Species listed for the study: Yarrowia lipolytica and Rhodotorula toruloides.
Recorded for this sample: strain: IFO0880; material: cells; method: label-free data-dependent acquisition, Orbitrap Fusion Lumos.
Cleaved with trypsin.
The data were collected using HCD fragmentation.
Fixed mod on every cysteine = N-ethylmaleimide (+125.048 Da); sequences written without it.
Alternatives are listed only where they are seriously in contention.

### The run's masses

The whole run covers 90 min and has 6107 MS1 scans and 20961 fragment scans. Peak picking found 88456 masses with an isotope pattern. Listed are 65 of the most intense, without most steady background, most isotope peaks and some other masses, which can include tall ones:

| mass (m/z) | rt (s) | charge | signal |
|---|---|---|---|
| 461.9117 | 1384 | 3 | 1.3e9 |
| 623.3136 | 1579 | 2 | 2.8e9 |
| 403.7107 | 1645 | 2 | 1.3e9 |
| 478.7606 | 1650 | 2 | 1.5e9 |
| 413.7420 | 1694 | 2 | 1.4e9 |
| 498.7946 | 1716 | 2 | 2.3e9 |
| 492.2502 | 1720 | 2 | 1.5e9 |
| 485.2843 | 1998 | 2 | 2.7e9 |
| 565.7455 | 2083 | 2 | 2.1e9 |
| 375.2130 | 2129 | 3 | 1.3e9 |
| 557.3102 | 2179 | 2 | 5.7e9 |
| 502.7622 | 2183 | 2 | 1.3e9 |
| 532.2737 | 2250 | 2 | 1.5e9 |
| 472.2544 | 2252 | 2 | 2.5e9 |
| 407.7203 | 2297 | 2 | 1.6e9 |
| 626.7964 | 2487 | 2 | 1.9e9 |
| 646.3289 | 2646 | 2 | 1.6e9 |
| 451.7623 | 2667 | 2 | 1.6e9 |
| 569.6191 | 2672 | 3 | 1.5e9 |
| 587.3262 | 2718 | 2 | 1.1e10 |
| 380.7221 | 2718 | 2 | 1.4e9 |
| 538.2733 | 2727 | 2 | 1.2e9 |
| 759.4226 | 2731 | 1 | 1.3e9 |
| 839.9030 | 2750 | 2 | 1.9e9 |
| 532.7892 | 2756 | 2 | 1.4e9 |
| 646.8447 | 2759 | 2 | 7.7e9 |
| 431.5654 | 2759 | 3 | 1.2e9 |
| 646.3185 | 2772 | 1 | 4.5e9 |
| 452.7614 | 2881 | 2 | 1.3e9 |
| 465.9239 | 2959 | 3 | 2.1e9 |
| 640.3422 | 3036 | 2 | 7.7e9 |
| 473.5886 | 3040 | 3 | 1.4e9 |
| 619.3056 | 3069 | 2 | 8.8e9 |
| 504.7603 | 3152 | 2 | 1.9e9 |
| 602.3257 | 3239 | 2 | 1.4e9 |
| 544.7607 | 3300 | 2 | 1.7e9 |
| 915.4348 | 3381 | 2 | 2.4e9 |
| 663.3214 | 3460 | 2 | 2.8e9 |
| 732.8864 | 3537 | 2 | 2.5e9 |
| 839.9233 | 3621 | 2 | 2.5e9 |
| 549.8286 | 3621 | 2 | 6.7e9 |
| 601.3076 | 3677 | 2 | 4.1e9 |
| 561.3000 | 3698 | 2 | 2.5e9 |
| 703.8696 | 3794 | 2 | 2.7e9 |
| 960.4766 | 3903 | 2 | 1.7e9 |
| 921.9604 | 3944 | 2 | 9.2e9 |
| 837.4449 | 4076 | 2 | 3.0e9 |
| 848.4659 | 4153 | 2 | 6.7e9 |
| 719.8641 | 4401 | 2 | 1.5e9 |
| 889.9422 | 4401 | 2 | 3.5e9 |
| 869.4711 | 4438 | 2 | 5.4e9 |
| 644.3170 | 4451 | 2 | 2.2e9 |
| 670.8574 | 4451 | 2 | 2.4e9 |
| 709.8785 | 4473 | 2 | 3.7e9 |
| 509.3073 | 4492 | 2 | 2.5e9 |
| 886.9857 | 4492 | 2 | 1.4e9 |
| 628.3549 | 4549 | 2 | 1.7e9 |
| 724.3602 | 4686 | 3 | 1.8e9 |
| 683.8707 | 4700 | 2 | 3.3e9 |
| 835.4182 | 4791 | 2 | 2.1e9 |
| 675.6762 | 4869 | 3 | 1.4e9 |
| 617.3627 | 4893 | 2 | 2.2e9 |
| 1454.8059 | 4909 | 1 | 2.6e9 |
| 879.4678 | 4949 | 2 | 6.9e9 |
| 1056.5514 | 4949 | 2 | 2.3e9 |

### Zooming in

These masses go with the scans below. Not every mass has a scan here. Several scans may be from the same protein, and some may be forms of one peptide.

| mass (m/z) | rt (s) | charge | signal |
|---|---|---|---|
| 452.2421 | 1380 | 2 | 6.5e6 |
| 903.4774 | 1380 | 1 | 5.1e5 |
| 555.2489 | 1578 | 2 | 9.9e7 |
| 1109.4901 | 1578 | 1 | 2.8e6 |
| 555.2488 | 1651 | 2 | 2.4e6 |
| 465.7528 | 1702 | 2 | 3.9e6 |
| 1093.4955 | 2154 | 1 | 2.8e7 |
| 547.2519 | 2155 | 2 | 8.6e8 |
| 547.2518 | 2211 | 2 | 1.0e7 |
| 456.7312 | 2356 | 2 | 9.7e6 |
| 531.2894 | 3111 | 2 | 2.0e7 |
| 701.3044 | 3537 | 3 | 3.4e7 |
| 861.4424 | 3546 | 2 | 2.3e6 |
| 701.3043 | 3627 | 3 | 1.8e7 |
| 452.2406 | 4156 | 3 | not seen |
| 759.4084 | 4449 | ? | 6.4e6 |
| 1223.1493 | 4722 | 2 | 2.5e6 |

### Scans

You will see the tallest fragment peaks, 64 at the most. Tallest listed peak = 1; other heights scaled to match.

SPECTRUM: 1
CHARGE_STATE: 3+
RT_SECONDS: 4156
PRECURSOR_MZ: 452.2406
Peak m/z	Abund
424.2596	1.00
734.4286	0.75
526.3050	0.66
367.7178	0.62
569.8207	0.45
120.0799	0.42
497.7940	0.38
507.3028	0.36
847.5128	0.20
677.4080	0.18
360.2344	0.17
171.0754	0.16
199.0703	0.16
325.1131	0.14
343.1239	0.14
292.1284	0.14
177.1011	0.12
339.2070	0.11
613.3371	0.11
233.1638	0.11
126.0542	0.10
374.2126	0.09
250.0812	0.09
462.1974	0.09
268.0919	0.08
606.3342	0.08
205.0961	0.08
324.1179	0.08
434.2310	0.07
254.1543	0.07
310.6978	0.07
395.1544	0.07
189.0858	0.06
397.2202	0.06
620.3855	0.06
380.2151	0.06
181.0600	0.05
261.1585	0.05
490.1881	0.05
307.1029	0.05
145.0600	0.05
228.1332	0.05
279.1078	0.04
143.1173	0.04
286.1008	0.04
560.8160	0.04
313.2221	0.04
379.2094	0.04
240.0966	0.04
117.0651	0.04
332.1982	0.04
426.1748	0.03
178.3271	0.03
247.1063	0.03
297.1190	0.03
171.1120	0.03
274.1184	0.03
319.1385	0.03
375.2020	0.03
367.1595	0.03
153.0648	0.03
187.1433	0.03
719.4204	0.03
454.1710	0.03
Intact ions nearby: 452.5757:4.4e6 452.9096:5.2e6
Peptide matches:
- ESSGFLGGLFGRK: 0.99
Source protein: BY PROTMAP: gi|472581993|gb|EMS19701.1| putative regulator of cell polarity [Rhodosporidium toruloides NP11] gi|647395042|emb|CDR36278.1| RHTO0S01e18140g1_1 [Rhodosporidium toruloides] (FGENESH: predicted gene_1.819, A0A0K3C7X9)
Interpreted peaks: internal SG-CO 117.0651 | imm(F) 120.0799 | internal LG-CO 143.1173 | internal SG 145.0600 | internal LG 171.1120 | internal GF-CO 177.1011 | a2 189.0858 | b2-H2O 199.0703 | internal GF 205.0961 | internal LGG 228.1332 | internal FL-CO 233.1638 | y4++ 254.1543 | internal FL 261.1585 | internal SGF-H2O 274.1184 | b3-H2O 286.1008 | internal SGF 292.1284 | y5++ 310.6978 | y6++ 339.2070 | b4-H2O 343.1239 | y3 360.2344 | y7++ 367.7178 | internal GFLG 375.2020 | y11+++ 380.2151 | y8++ 424.2596 | b5-H2O 490.1881 | y9++ 497.7940 | y4 507.3028 | y10++ 526.3050 | y11-H2O++ 560.8160 | y11++ 569.8207 | y12++ 613.3371 | y5 620.3855 | y6 677.4080 | y7 734.4286 | y8 847.5128

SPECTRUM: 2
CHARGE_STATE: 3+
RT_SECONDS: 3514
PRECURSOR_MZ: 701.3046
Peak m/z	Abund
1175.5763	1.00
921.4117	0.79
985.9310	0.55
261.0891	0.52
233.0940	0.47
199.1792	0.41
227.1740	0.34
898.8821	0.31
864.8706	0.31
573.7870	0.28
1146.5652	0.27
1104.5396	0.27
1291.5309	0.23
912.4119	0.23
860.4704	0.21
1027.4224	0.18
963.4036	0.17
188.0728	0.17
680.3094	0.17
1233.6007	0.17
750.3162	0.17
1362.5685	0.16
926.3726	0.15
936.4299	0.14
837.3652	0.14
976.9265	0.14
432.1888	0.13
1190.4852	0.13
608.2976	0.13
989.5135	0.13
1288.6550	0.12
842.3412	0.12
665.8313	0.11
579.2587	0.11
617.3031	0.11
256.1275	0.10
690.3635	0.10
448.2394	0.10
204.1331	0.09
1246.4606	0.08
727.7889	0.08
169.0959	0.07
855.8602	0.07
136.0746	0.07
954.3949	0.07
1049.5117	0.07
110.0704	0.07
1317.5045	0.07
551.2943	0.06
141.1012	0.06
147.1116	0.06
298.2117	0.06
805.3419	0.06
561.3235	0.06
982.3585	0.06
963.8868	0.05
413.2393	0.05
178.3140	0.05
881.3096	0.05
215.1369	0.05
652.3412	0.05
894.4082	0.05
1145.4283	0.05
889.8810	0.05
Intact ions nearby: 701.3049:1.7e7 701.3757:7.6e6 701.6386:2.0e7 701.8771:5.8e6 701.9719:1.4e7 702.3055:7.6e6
Peptide matches:
- M[+15.9949]EITQHATYTCTFCGK via the M+2 peak: 0.80
- something else: 0.20
Source protein: 60S ribosomal protein L37a (FGENESH: predicted gene_2.640, A0A061BBT3), if the peptide is right
Interpreted peaks: imm(H) 110.0704 | imm(Y) 136.0746 | y1 147.1116 | y2 204.1331 | y3 432.1888 | y4 579.2587 | y5 680.3094 | y12++ 805.3419 | y13++ 855.8602 | y14++ 912.4119 | y15++ 976.9265

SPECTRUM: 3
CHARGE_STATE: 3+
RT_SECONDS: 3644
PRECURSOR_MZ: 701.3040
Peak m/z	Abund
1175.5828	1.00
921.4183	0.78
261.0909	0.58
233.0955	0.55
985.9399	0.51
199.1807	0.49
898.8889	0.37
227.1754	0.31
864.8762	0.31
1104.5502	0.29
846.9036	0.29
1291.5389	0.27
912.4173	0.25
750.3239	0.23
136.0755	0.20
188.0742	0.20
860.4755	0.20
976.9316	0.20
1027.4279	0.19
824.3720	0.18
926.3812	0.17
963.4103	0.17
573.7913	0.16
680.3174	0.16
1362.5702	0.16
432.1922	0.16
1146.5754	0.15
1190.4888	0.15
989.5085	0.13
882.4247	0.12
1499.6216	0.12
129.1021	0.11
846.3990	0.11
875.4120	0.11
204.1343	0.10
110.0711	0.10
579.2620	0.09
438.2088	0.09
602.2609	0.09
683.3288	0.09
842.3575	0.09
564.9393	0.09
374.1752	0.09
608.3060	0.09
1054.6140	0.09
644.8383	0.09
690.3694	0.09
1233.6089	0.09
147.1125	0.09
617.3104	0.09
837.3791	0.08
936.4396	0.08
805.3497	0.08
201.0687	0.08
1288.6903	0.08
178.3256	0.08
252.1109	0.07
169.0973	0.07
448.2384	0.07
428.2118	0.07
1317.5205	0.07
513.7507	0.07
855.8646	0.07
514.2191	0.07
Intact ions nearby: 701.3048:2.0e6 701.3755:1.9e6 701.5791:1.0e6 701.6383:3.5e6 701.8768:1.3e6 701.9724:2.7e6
Peptide matches:
- M[+15.9949]EITQHATYTCTFCGK via the M+2 peak: 0.45
- MEITQH[+15.9949]ATYTCTFCGK via the M+2 peak: 0.45
- something else: 0.10
The site of the modification is ambiguous.
Source protein: 60S ribosomal protein L37a (FGENESH: predicted gene_2.640, A0A061BBT3)
Interpreted peaks (best match): imm(H) 110.0711 | y1-H2O 129.1021 | imm(Y) 136.0755 | y1 147.1125 | y2 204.1343 | y3 432.1922 | y4 579.2620 | b5-NH3 602.2609 | y5 680.3174 | y12++ 805.3497 | y13++ 855.8646 | y14++ 912.4173 | y15++ 976.9316

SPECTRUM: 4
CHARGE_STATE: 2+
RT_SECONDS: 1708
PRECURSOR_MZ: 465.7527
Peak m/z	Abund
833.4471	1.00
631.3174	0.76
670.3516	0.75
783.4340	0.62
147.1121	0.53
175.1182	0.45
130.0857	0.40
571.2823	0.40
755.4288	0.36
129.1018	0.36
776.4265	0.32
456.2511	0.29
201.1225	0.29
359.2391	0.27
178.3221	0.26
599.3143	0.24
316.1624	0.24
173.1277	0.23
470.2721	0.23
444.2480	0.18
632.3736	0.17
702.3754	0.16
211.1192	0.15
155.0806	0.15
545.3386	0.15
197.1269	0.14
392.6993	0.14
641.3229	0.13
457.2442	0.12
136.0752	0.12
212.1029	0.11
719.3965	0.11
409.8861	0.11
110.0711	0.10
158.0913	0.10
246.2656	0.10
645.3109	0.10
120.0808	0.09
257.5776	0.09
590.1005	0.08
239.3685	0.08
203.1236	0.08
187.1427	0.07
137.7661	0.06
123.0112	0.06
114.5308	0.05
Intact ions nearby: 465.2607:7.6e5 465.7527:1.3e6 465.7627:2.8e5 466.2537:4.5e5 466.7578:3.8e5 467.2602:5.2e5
Peptide matches:
- PGGSSIGLSR: 0.99
Source protein: RHTO0S13e00584g1_1 (RHTO0S_13e00584g, A0A061B9V7)
Interpreted peaks: b2 155.0806 | y1-NH3 158.0913 | y1 175.1182 | b3 212.1029 | precursor-NH3++ 457.2442 | y5 545.3386 | y6 632.3736 | y7-NH3 702.3754 | y7 719.3965 | y8 776.4265 | y9 833.4471

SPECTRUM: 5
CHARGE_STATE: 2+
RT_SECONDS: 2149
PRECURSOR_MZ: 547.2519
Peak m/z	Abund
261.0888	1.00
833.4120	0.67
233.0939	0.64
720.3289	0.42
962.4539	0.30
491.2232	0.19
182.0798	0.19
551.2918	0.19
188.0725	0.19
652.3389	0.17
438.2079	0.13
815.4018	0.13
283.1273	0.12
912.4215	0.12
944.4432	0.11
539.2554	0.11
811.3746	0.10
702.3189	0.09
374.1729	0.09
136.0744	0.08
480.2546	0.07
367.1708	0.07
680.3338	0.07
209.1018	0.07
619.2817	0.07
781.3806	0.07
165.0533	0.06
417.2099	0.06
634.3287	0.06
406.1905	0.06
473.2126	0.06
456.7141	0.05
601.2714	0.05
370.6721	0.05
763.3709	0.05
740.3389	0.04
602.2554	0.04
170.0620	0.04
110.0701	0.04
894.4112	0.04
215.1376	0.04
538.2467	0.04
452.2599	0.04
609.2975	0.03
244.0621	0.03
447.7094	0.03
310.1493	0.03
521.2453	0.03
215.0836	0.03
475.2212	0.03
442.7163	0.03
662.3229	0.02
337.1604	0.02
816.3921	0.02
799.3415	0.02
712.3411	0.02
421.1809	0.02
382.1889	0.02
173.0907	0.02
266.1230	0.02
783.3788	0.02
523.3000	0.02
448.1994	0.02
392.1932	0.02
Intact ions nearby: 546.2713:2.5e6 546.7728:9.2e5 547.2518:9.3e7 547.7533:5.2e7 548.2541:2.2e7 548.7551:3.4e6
Peptide matches:
- MEITQHATY: 0.99
Source protein: 60S ribosomal protein L37a (FGENESH: predicted gene_2.640, A0A061BBT3)
Interpreted peaks: imm(H) 110.0701 | imm(Y) 136.0744 | internal AT 173.0907 | y1 182.0798 | internal HA 209.1018 | internal IT 215.1376 | a2 233.0939 | b2 261.0888 | internal QH 266.1230 | y2 283.1273 | internal HAT 310.1493 | internal QHA 337.1604 | internal TQH 367.1708 | b6++ 370.6721 | b3 374.1729 | b7++ 406.1905 | y7++ 417.2099 | internal TQHA 438.2079 | b8-H2O++ 447.7094 | b8-NH3++ 448.1994 | b8++ 456.7141 | y4-H2O 473.2126 | b4 475.2212 | internal ITQH 480.2546 | y4 491.2232 | precursor-H2O++ 538.2467 | y5-H2O 601.2714 | y5-NH3 602.2554 | y5 619.2817 | y6-H2O 702.3189 | a6 712.3411 | y6 720.3289 | b6 740.3389 | a7 783.3788 | b7 811.3746 | y7-H2O 815.4018 | y7-NH3 816.3921 | y7 833.4120 | b8-H2O 894.4112 | b8 912.4215 | y8-H2O 944.4432 | y8 962.4539

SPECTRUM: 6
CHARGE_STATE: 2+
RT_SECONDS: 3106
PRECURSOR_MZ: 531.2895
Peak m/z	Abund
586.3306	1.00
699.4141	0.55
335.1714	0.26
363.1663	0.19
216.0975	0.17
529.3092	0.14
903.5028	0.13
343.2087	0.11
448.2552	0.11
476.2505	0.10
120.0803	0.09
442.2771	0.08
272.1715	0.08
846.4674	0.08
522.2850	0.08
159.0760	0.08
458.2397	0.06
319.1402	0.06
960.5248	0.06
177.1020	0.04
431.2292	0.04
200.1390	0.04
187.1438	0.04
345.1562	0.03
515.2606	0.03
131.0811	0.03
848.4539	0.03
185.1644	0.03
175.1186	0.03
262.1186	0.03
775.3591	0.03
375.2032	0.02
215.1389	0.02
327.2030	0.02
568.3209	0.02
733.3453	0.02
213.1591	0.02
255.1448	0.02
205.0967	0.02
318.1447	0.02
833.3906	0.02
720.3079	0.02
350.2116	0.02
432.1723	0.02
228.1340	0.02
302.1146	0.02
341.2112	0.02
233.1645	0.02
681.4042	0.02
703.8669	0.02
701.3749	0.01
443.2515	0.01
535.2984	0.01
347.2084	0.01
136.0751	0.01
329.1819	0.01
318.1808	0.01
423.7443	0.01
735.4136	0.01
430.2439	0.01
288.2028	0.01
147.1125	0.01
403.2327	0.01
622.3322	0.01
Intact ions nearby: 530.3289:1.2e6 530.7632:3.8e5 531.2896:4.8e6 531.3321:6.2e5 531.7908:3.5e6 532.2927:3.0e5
Peptide matches:
- TGGFLGSVAPR: 0.99
Source protein: BY PROTMAP: gi|472581993|gb|EMS19701.1| putative regulator of cell polarity [Rhodosporidium toruloides NP11] gi|647395042|emb|CDR36278.1| RHTO0S01e18140g1_1 [Rhodosporidium toruloides] (FGENESH: predicted gene_1.819, A0A0K3C7X9)
Interpreted peaks: imm(F) 120.0803 | a2 131.0811 | b2 159.0760 | y1 175.1186 | internal GF-CO 177.1020 | internal GF 205.0967 | b3 216.0975 | y2-NH3 255.1448 | internal GGF 262.1186 | y2 272.1715 | internal GFL 318.1808 | a4 335.1714 | y3 343.2087 | b4-H2O 345.1562 | y7++ 350.2116 | b4 363.1663 | internal GGFL 375.2032 | y8++ 423.7443 | y4 442.2771 | y9-H2O++ 443.2515 | a5 448.2552 | b5-H2O 458.2397 | b5 476.2505 | b6-H2O 515.2606 | precursor-H2O++ 522.2850 | y5 529.3092 | y6-H2O 568.3209 | y6 586.3306 | y7-H2O 681.4042 | y7 699.4141 | y9 903.5028 | y10 960.5248

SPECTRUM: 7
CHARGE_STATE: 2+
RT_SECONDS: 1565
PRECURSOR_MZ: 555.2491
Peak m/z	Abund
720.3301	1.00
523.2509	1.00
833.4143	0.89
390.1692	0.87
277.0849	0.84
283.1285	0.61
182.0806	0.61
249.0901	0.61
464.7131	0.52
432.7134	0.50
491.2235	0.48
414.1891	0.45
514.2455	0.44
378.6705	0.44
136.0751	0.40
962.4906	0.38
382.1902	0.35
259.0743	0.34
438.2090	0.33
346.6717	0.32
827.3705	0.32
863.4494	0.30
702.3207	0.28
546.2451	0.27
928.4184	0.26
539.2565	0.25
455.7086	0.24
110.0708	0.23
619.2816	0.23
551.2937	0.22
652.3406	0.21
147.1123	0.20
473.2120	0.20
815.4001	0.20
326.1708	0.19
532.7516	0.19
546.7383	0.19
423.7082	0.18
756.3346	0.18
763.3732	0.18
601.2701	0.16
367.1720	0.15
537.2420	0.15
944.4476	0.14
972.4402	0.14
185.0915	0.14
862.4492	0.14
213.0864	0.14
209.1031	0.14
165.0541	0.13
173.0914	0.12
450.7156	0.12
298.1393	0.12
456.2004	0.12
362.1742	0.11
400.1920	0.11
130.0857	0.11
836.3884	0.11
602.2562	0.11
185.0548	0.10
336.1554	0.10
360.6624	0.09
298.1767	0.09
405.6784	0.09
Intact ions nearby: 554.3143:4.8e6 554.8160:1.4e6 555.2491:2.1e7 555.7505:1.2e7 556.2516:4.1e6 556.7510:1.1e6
Relative to scan 5, the neutral mass is about 15.99 Da heavier. The peaks in common include that scan's y1, y2, y6 and y7. Shifted by that mass, divided by the ion's charge: scan 5's b2 to 277.0849, b3 to 390.1692, b6 to 756.3346, b6++ to 378.6705, b7 to 827.3705.
Peptide matches:
- M[+15.9949]EITQHATY: 0.99
Source protein: 60S ribosomal protein L37a (FGENESH: predicted gene_2.640, A0A061BBT3)
Interpreted peaks: imm(H) 110.0708 | imm(Y) 136.0751 | internal AT 173.0914 | y1 182.0806 | internal HA 209.1031 | b2-CH4SO 213.0864 | a2 249.0901 | b2-H2O 259.0743 | b2 277.0849 | y2 283.1285 | b3-CH4SO 326.1708 | y3-H2O 336.1554 | a3 362.1742 | internal TQH 367.1720 | b6++ 378.6705 | b3 390.1692 | b7-NH3++ 405.6784 | b7++ 414.1891 | internal TQHA 438.2090 | b8-H2O++ 455.7086 | b8-NH3++ 456.2004 | b8++ 464.7131 | y4-H2O 473.2120 | precursor-CH4SO++ 523.2509 | precursor-H2O++ 546.2451 | precursor-NH3++ 546.7383 | b5-H2O 601.2701 | y6-H2O 702.3207 | y6 720.3301 | b6 756.3346 | b7-CH4SO 763.3732 | y7-H2O 815.4001 | b7 827.3705 | y7 833.4143 | b8 928.4184 | y8-H2O 944.4476

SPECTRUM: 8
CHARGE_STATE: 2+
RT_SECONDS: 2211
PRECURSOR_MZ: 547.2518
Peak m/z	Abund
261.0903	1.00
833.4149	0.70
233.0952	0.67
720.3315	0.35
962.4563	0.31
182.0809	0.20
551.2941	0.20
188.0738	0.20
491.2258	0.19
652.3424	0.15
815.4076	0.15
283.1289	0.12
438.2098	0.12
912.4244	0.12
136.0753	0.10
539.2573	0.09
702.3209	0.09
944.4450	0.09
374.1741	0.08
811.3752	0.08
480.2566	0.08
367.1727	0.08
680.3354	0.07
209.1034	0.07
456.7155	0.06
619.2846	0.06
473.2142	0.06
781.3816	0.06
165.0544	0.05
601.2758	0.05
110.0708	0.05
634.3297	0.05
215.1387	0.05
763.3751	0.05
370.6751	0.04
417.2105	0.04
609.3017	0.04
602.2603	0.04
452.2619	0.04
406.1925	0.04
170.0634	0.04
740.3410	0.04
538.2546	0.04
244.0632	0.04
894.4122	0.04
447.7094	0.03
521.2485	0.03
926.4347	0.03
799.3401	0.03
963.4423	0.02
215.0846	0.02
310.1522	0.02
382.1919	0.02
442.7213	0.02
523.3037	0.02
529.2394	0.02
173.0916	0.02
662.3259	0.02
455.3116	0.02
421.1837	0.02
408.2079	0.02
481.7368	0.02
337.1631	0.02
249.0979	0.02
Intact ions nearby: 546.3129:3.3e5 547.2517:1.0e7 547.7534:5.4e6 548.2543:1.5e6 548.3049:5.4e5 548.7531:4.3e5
Same precursor as scan 5. Recurring here: that scan's y1, y2, y4, y5, y6, y7, y7++ and y8.
Peptide matches:
- MEITQHATY: 0.99
Source protein: 60S ribosomal protein L37a (FGENESH: predicted gene_2.640, A0A061BBT3)
Interpreted peaks: imm(H) 110.0708 | imm(Y) 136.0753 | internal AT 173.0916 | y1 182.0809 | internal HA 209.1034 | internal IT 215.1387 | a2 233.0952 | b2 261.0903 | y2 283.1289 | internal HAT 310.1522 | internal QHA 337.1631 | internal TQH 367.1727 | b6++ 370.6751 | b3 374.1741 | b7++ 406.1925 | y7-H2O++ 408.2079 | y7++ 417.2105 | internal TQHA 438.2098 | b8-H2O++ 447.7094 | b8++ 456.7155 | y4-H2O 473.2142 | internal ITQH 480.2566 | y8++ 481.7368 | y4 491.2258 | y5-H2O 601.2758 | y5-NH3 602.2603 | y5 619.2846 | y6-H2O 702.3209 | y6 720.3315 | b6 740.3410 | b7 811.3752 | y7-H2O 815.4076 | y7 833.4149 | b8-H2O 894.4122 | b8 912.4244 | y8-H2O 944.4450 | y8 962.4563

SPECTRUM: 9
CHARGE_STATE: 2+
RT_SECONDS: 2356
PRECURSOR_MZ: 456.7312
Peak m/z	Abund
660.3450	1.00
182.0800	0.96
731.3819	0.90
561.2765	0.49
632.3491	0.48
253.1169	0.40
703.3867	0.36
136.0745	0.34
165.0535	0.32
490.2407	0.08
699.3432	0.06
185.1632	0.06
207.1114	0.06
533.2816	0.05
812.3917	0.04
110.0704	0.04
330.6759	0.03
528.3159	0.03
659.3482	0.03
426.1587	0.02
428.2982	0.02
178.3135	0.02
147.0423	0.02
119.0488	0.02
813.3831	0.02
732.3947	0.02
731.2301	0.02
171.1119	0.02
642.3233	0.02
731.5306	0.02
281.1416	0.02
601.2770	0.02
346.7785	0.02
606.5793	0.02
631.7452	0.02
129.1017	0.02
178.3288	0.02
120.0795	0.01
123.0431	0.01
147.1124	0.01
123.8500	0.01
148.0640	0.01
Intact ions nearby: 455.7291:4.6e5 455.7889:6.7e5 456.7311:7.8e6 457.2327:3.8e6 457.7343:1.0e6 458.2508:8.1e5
Peptide matches: not identified

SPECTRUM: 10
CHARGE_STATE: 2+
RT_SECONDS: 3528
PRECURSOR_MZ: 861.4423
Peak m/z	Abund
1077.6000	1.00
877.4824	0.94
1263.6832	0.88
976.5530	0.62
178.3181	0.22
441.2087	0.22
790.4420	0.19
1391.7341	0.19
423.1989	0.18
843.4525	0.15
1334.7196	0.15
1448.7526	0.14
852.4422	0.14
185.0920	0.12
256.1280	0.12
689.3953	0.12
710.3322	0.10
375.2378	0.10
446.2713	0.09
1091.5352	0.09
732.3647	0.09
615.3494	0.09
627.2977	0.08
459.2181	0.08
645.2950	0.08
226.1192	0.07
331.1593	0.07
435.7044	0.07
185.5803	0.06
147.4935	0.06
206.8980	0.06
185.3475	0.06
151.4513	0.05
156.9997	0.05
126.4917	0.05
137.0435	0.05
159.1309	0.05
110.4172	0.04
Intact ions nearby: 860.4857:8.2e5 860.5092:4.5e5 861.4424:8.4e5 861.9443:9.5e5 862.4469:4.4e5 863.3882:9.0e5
Peptide matches:
- TTAGGAWTVSTTAAATVR: 0.99
Source protein: 60S ribosomal protein L37a (FGENESH: predicted gene_2.640, A0A061BBT3)
Interpreted peaks: b2-H2O 185.0920 | b3-H2O 256.1280 | b4 331.1593 | y3 375.2378 | b6-H2O 441.2087 | y4 446.2713 | b6 459.2181 | b7-H2O 627.2977 | b7 645.2950 | y7 689.3953 | y8 790.4420 | precursor-H2O++ 852.4422 | y9 877.4824 | y10 976.5530 | y11 1077.6000 | y12 1263.6832 | y13 1334.7196 | y14 1391.7341 | y15 1448.7526

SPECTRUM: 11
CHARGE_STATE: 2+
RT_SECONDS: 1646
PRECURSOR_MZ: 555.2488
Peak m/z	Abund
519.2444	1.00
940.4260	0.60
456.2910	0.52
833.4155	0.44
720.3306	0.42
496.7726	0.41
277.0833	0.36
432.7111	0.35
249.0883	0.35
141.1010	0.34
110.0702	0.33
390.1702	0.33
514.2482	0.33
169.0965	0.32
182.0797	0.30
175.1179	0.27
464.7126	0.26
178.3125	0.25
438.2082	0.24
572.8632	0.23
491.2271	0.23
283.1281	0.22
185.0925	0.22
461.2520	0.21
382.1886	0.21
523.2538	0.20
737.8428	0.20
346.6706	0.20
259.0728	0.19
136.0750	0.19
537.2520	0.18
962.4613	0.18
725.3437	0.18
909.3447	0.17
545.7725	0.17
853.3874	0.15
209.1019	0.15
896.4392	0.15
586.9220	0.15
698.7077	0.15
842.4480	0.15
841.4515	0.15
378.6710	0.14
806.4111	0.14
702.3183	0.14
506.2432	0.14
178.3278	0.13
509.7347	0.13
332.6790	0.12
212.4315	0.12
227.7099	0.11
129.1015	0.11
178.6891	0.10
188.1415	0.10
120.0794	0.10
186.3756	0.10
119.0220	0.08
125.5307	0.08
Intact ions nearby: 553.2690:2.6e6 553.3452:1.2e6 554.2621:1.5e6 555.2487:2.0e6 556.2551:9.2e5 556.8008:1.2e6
The same precursor as scan 7. The peaks in common include scan 7's b2, b3, b6++, b8++, y1, y2, y6 and y7.
Peptide matches:
- M[+15.9949]EITQHATY: 0.99
Source protein: 60S ribosomal protein L37a (FGENESH: predicted gene_2.640, A0A061BBT3)
Interpreted peaks: imm(H) 110.0702 | imm(Y) 136.0750 | y1 182.0797 | a2 249.0883 | b2-H2O 259.0728 | b2 277.0833 | y2 283.1281 | b6++ 378.6710 | b3 390.1702 | internal TQHA 438.2082 | b8++ 464.7126 | y4 491.2271 | precursor-CH4SO++ 523.2538 | y6-H2O 702.3183 | y6 720.3306 | y7 833.4155 | y8 962.4613

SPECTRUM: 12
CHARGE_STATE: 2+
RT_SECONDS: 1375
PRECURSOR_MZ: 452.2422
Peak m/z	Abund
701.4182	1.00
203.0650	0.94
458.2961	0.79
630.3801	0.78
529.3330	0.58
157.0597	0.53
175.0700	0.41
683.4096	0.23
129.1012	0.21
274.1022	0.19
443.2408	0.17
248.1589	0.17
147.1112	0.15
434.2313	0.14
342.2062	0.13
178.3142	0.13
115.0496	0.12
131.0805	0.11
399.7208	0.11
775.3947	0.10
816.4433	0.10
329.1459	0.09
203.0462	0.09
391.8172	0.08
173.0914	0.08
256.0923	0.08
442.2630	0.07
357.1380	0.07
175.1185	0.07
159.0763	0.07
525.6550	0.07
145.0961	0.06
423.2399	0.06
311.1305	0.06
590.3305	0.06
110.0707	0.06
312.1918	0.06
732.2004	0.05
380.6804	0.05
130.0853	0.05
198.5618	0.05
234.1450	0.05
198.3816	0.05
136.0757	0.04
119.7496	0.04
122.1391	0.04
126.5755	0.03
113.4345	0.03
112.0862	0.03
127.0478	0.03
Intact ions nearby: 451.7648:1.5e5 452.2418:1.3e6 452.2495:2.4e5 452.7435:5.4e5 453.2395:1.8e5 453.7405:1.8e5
Peptide matches:
- SDATAPLTK: 0.99
Source protein: RHTO0S06e10528g1_1 (RHTO0S_06e10528g, A0A061AWY2)
Interpreted peaks: y1-H2O 129.1012 | y1-NH3 130.0853 | internal AT-CO 145.0961 | y1 147.1112 | internal AT 173.0914 | a2 175.0700 | b2 203.0650 | y2 248.1589 | b3-H2O 256.0923 | b3 274.1022 | internal PLT 312.1918 | y7-H2O++ 342.2062 | b4-H2O 357.1380 | y8-H2O++ 399.7208 | precursor-H2O++ 443.2408 | y4 458.2961 | y5 529.3330 | y6 630.3801 | y7-H2O 683.4096 | y7 701.4182 | y8 816.4433

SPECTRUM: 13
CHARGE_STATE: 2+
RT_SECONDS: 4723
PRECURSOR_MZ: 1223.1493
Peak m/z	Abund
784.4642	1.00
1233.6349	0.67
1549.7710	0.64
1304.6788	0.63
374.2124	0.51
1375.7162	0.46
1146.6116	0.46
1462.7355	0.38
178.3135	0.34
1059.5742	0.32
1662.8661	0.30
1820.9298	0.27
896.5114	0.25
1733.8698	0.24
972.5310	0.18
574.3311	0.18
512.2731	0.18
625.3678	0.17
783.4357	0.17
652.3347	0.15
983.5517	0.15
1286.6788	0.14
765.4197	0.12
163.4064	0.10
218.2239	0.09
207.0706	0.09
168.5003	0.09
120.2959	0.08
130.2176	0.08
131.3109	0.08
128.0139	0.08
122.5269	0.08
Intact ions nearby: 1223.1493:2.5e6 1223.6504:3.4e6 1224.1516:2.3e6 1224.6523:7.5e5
Peptide matches:
- AQAVAALSALSSAASSSSTPLTVGAAR: 0.99
Source protein: Proteophosphoglycan ppg4 (FGENESH: predicted gene_3.97, A0A0K3CB88)
Interpreted peaks: y4 374.2124 | b6 512.2731 | y6 574.3311 | b7 625.3678 | b9-H2O 765.4197 | b9 783.4357 | y8 784.4642 | b10 896.5114 | y10 972.5310 | b11 983.5517 | y11 1059.5742 | y12 1146.6116 | y13 1233.6349 | y14-H2O 1286.6788 | y14 1304.6788 | y15 1375.7162 | y16 1462.7355 | y17 1549.7710 | y18 1662.8661 | y19 1733.8698 | y20 1820.9298

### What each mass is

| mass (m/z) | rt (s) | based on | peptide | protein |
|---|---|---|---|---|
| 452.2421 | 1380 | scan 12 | SDATAPLTK | RHTO0S06e10528g1_1 (A0A061AWY2) |
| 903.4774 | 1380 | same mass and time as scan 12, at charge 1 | SDATAPLTK | RHTO0S06e10528g1_1 (A0A061AWY2) |
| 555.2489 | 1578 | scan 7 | M[+15.9949]EITQHATY | 60S ribosomal protein L37a (A0A061BBT3) |
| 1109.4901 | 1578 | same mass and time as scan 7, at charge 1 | M[+15.9949]EITQHATY | 60S ribosomal protein L37a (A0A061BBT3) |
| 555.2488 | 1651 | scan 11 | M[+15.9949]EITQHATY | 60S ribosomal protein L37a (A0A061BBT3) |
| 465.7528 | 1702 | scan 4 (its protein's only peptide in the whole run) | PGGSSIGLSR | RHTO0S13e00584g1_1 (A0A061B9V7) (rests on one peptide) |
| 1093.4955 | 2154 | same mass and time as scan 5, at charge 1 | MEITQHATY | 60S ribosomal protein L37a (A0A061BBT3) |
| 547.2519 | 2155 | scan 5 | MEITQHATY | 60S ribosomal protein L37a (A0A061BBT3) |
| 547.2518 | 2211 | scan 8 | MEITQHATY | 60S ribosomal protein L37a (A0A061BBT3) |
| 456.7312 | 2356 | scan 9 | unknown | - |
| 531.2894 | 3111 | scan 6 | TGGFLGSVAPR | BY PROTMAP: gi|472581993|gb|EMS19701.1| putative regulator of cell polarity [Rhodosporidium toruloides NP11] gi|647395042|emb|CDR36278.1| RHTO0S01e18140g1_1 [Rhodosporidium toruloides] (A0A0K3C7X9) |
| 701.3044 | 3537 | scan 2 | M[+15.9949]EITQHATYTCTFCGK via the M+2 peak (uncertain) | 60S ribosomal protein L37a (A0A061BBT3), if the peptide is right |
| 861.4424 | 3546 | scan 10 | TTAGGAWTVSTTAAATVR | 60S ribosomal protein L37a (A0A061BBT3) |
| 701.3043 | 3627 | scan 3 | M[+15.9949]EITQHATYTCTFCGK via the M+2 peak (site uncertain) | 60S ribosomal protein L37a (A0A061BBT3) |
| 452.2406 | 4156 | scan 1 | ESSGFLGGLFGRK | BY PROTMAP: gi|472581993|gb|EMS19701.1| putative regulator of cell polarity [Rhodosporidium toruloides NP11] gi|647395042|emb|CDR36278.1| RHTO0S01e18140g1_1 [Rhodosporidium toruloides] (A0A0K3C7X9) |
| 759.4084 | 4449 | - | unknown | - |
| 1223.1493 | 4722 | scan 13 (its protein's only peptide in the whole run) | AQAVAALSALSSAASSSSTPLTVGAAR | Proteophosphoglycan ppg4 (A0A0K3CB88) (rests on one peptide) |

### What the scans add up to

- Scans 1 and 6: 2 peptides of BY PROTMAP: gi|472581993|gb|EMS19701.1| putative regulator of cell polarity [Rhodosporidium toruloides NP11] gi|647395042|emb|CDR36278.1| RHTO0S01e18140g1_1 [Rhodosporidium toruloides] (FGENESH: predicted gene_1.819, A0A0K3C7X9). These scans cover residues 689-701 and 1063-1073 of its 1088 residues.
- Scans 3, 5, 7, 8, 10 and 11: 3 peptides of 60S ribosomal protein L37a (FGENESH: predicted gene_2.640, A0A061BBT3). These scans cover residues 29-44 and 63-80 of its 92 residues. Scan 2 may belong here too.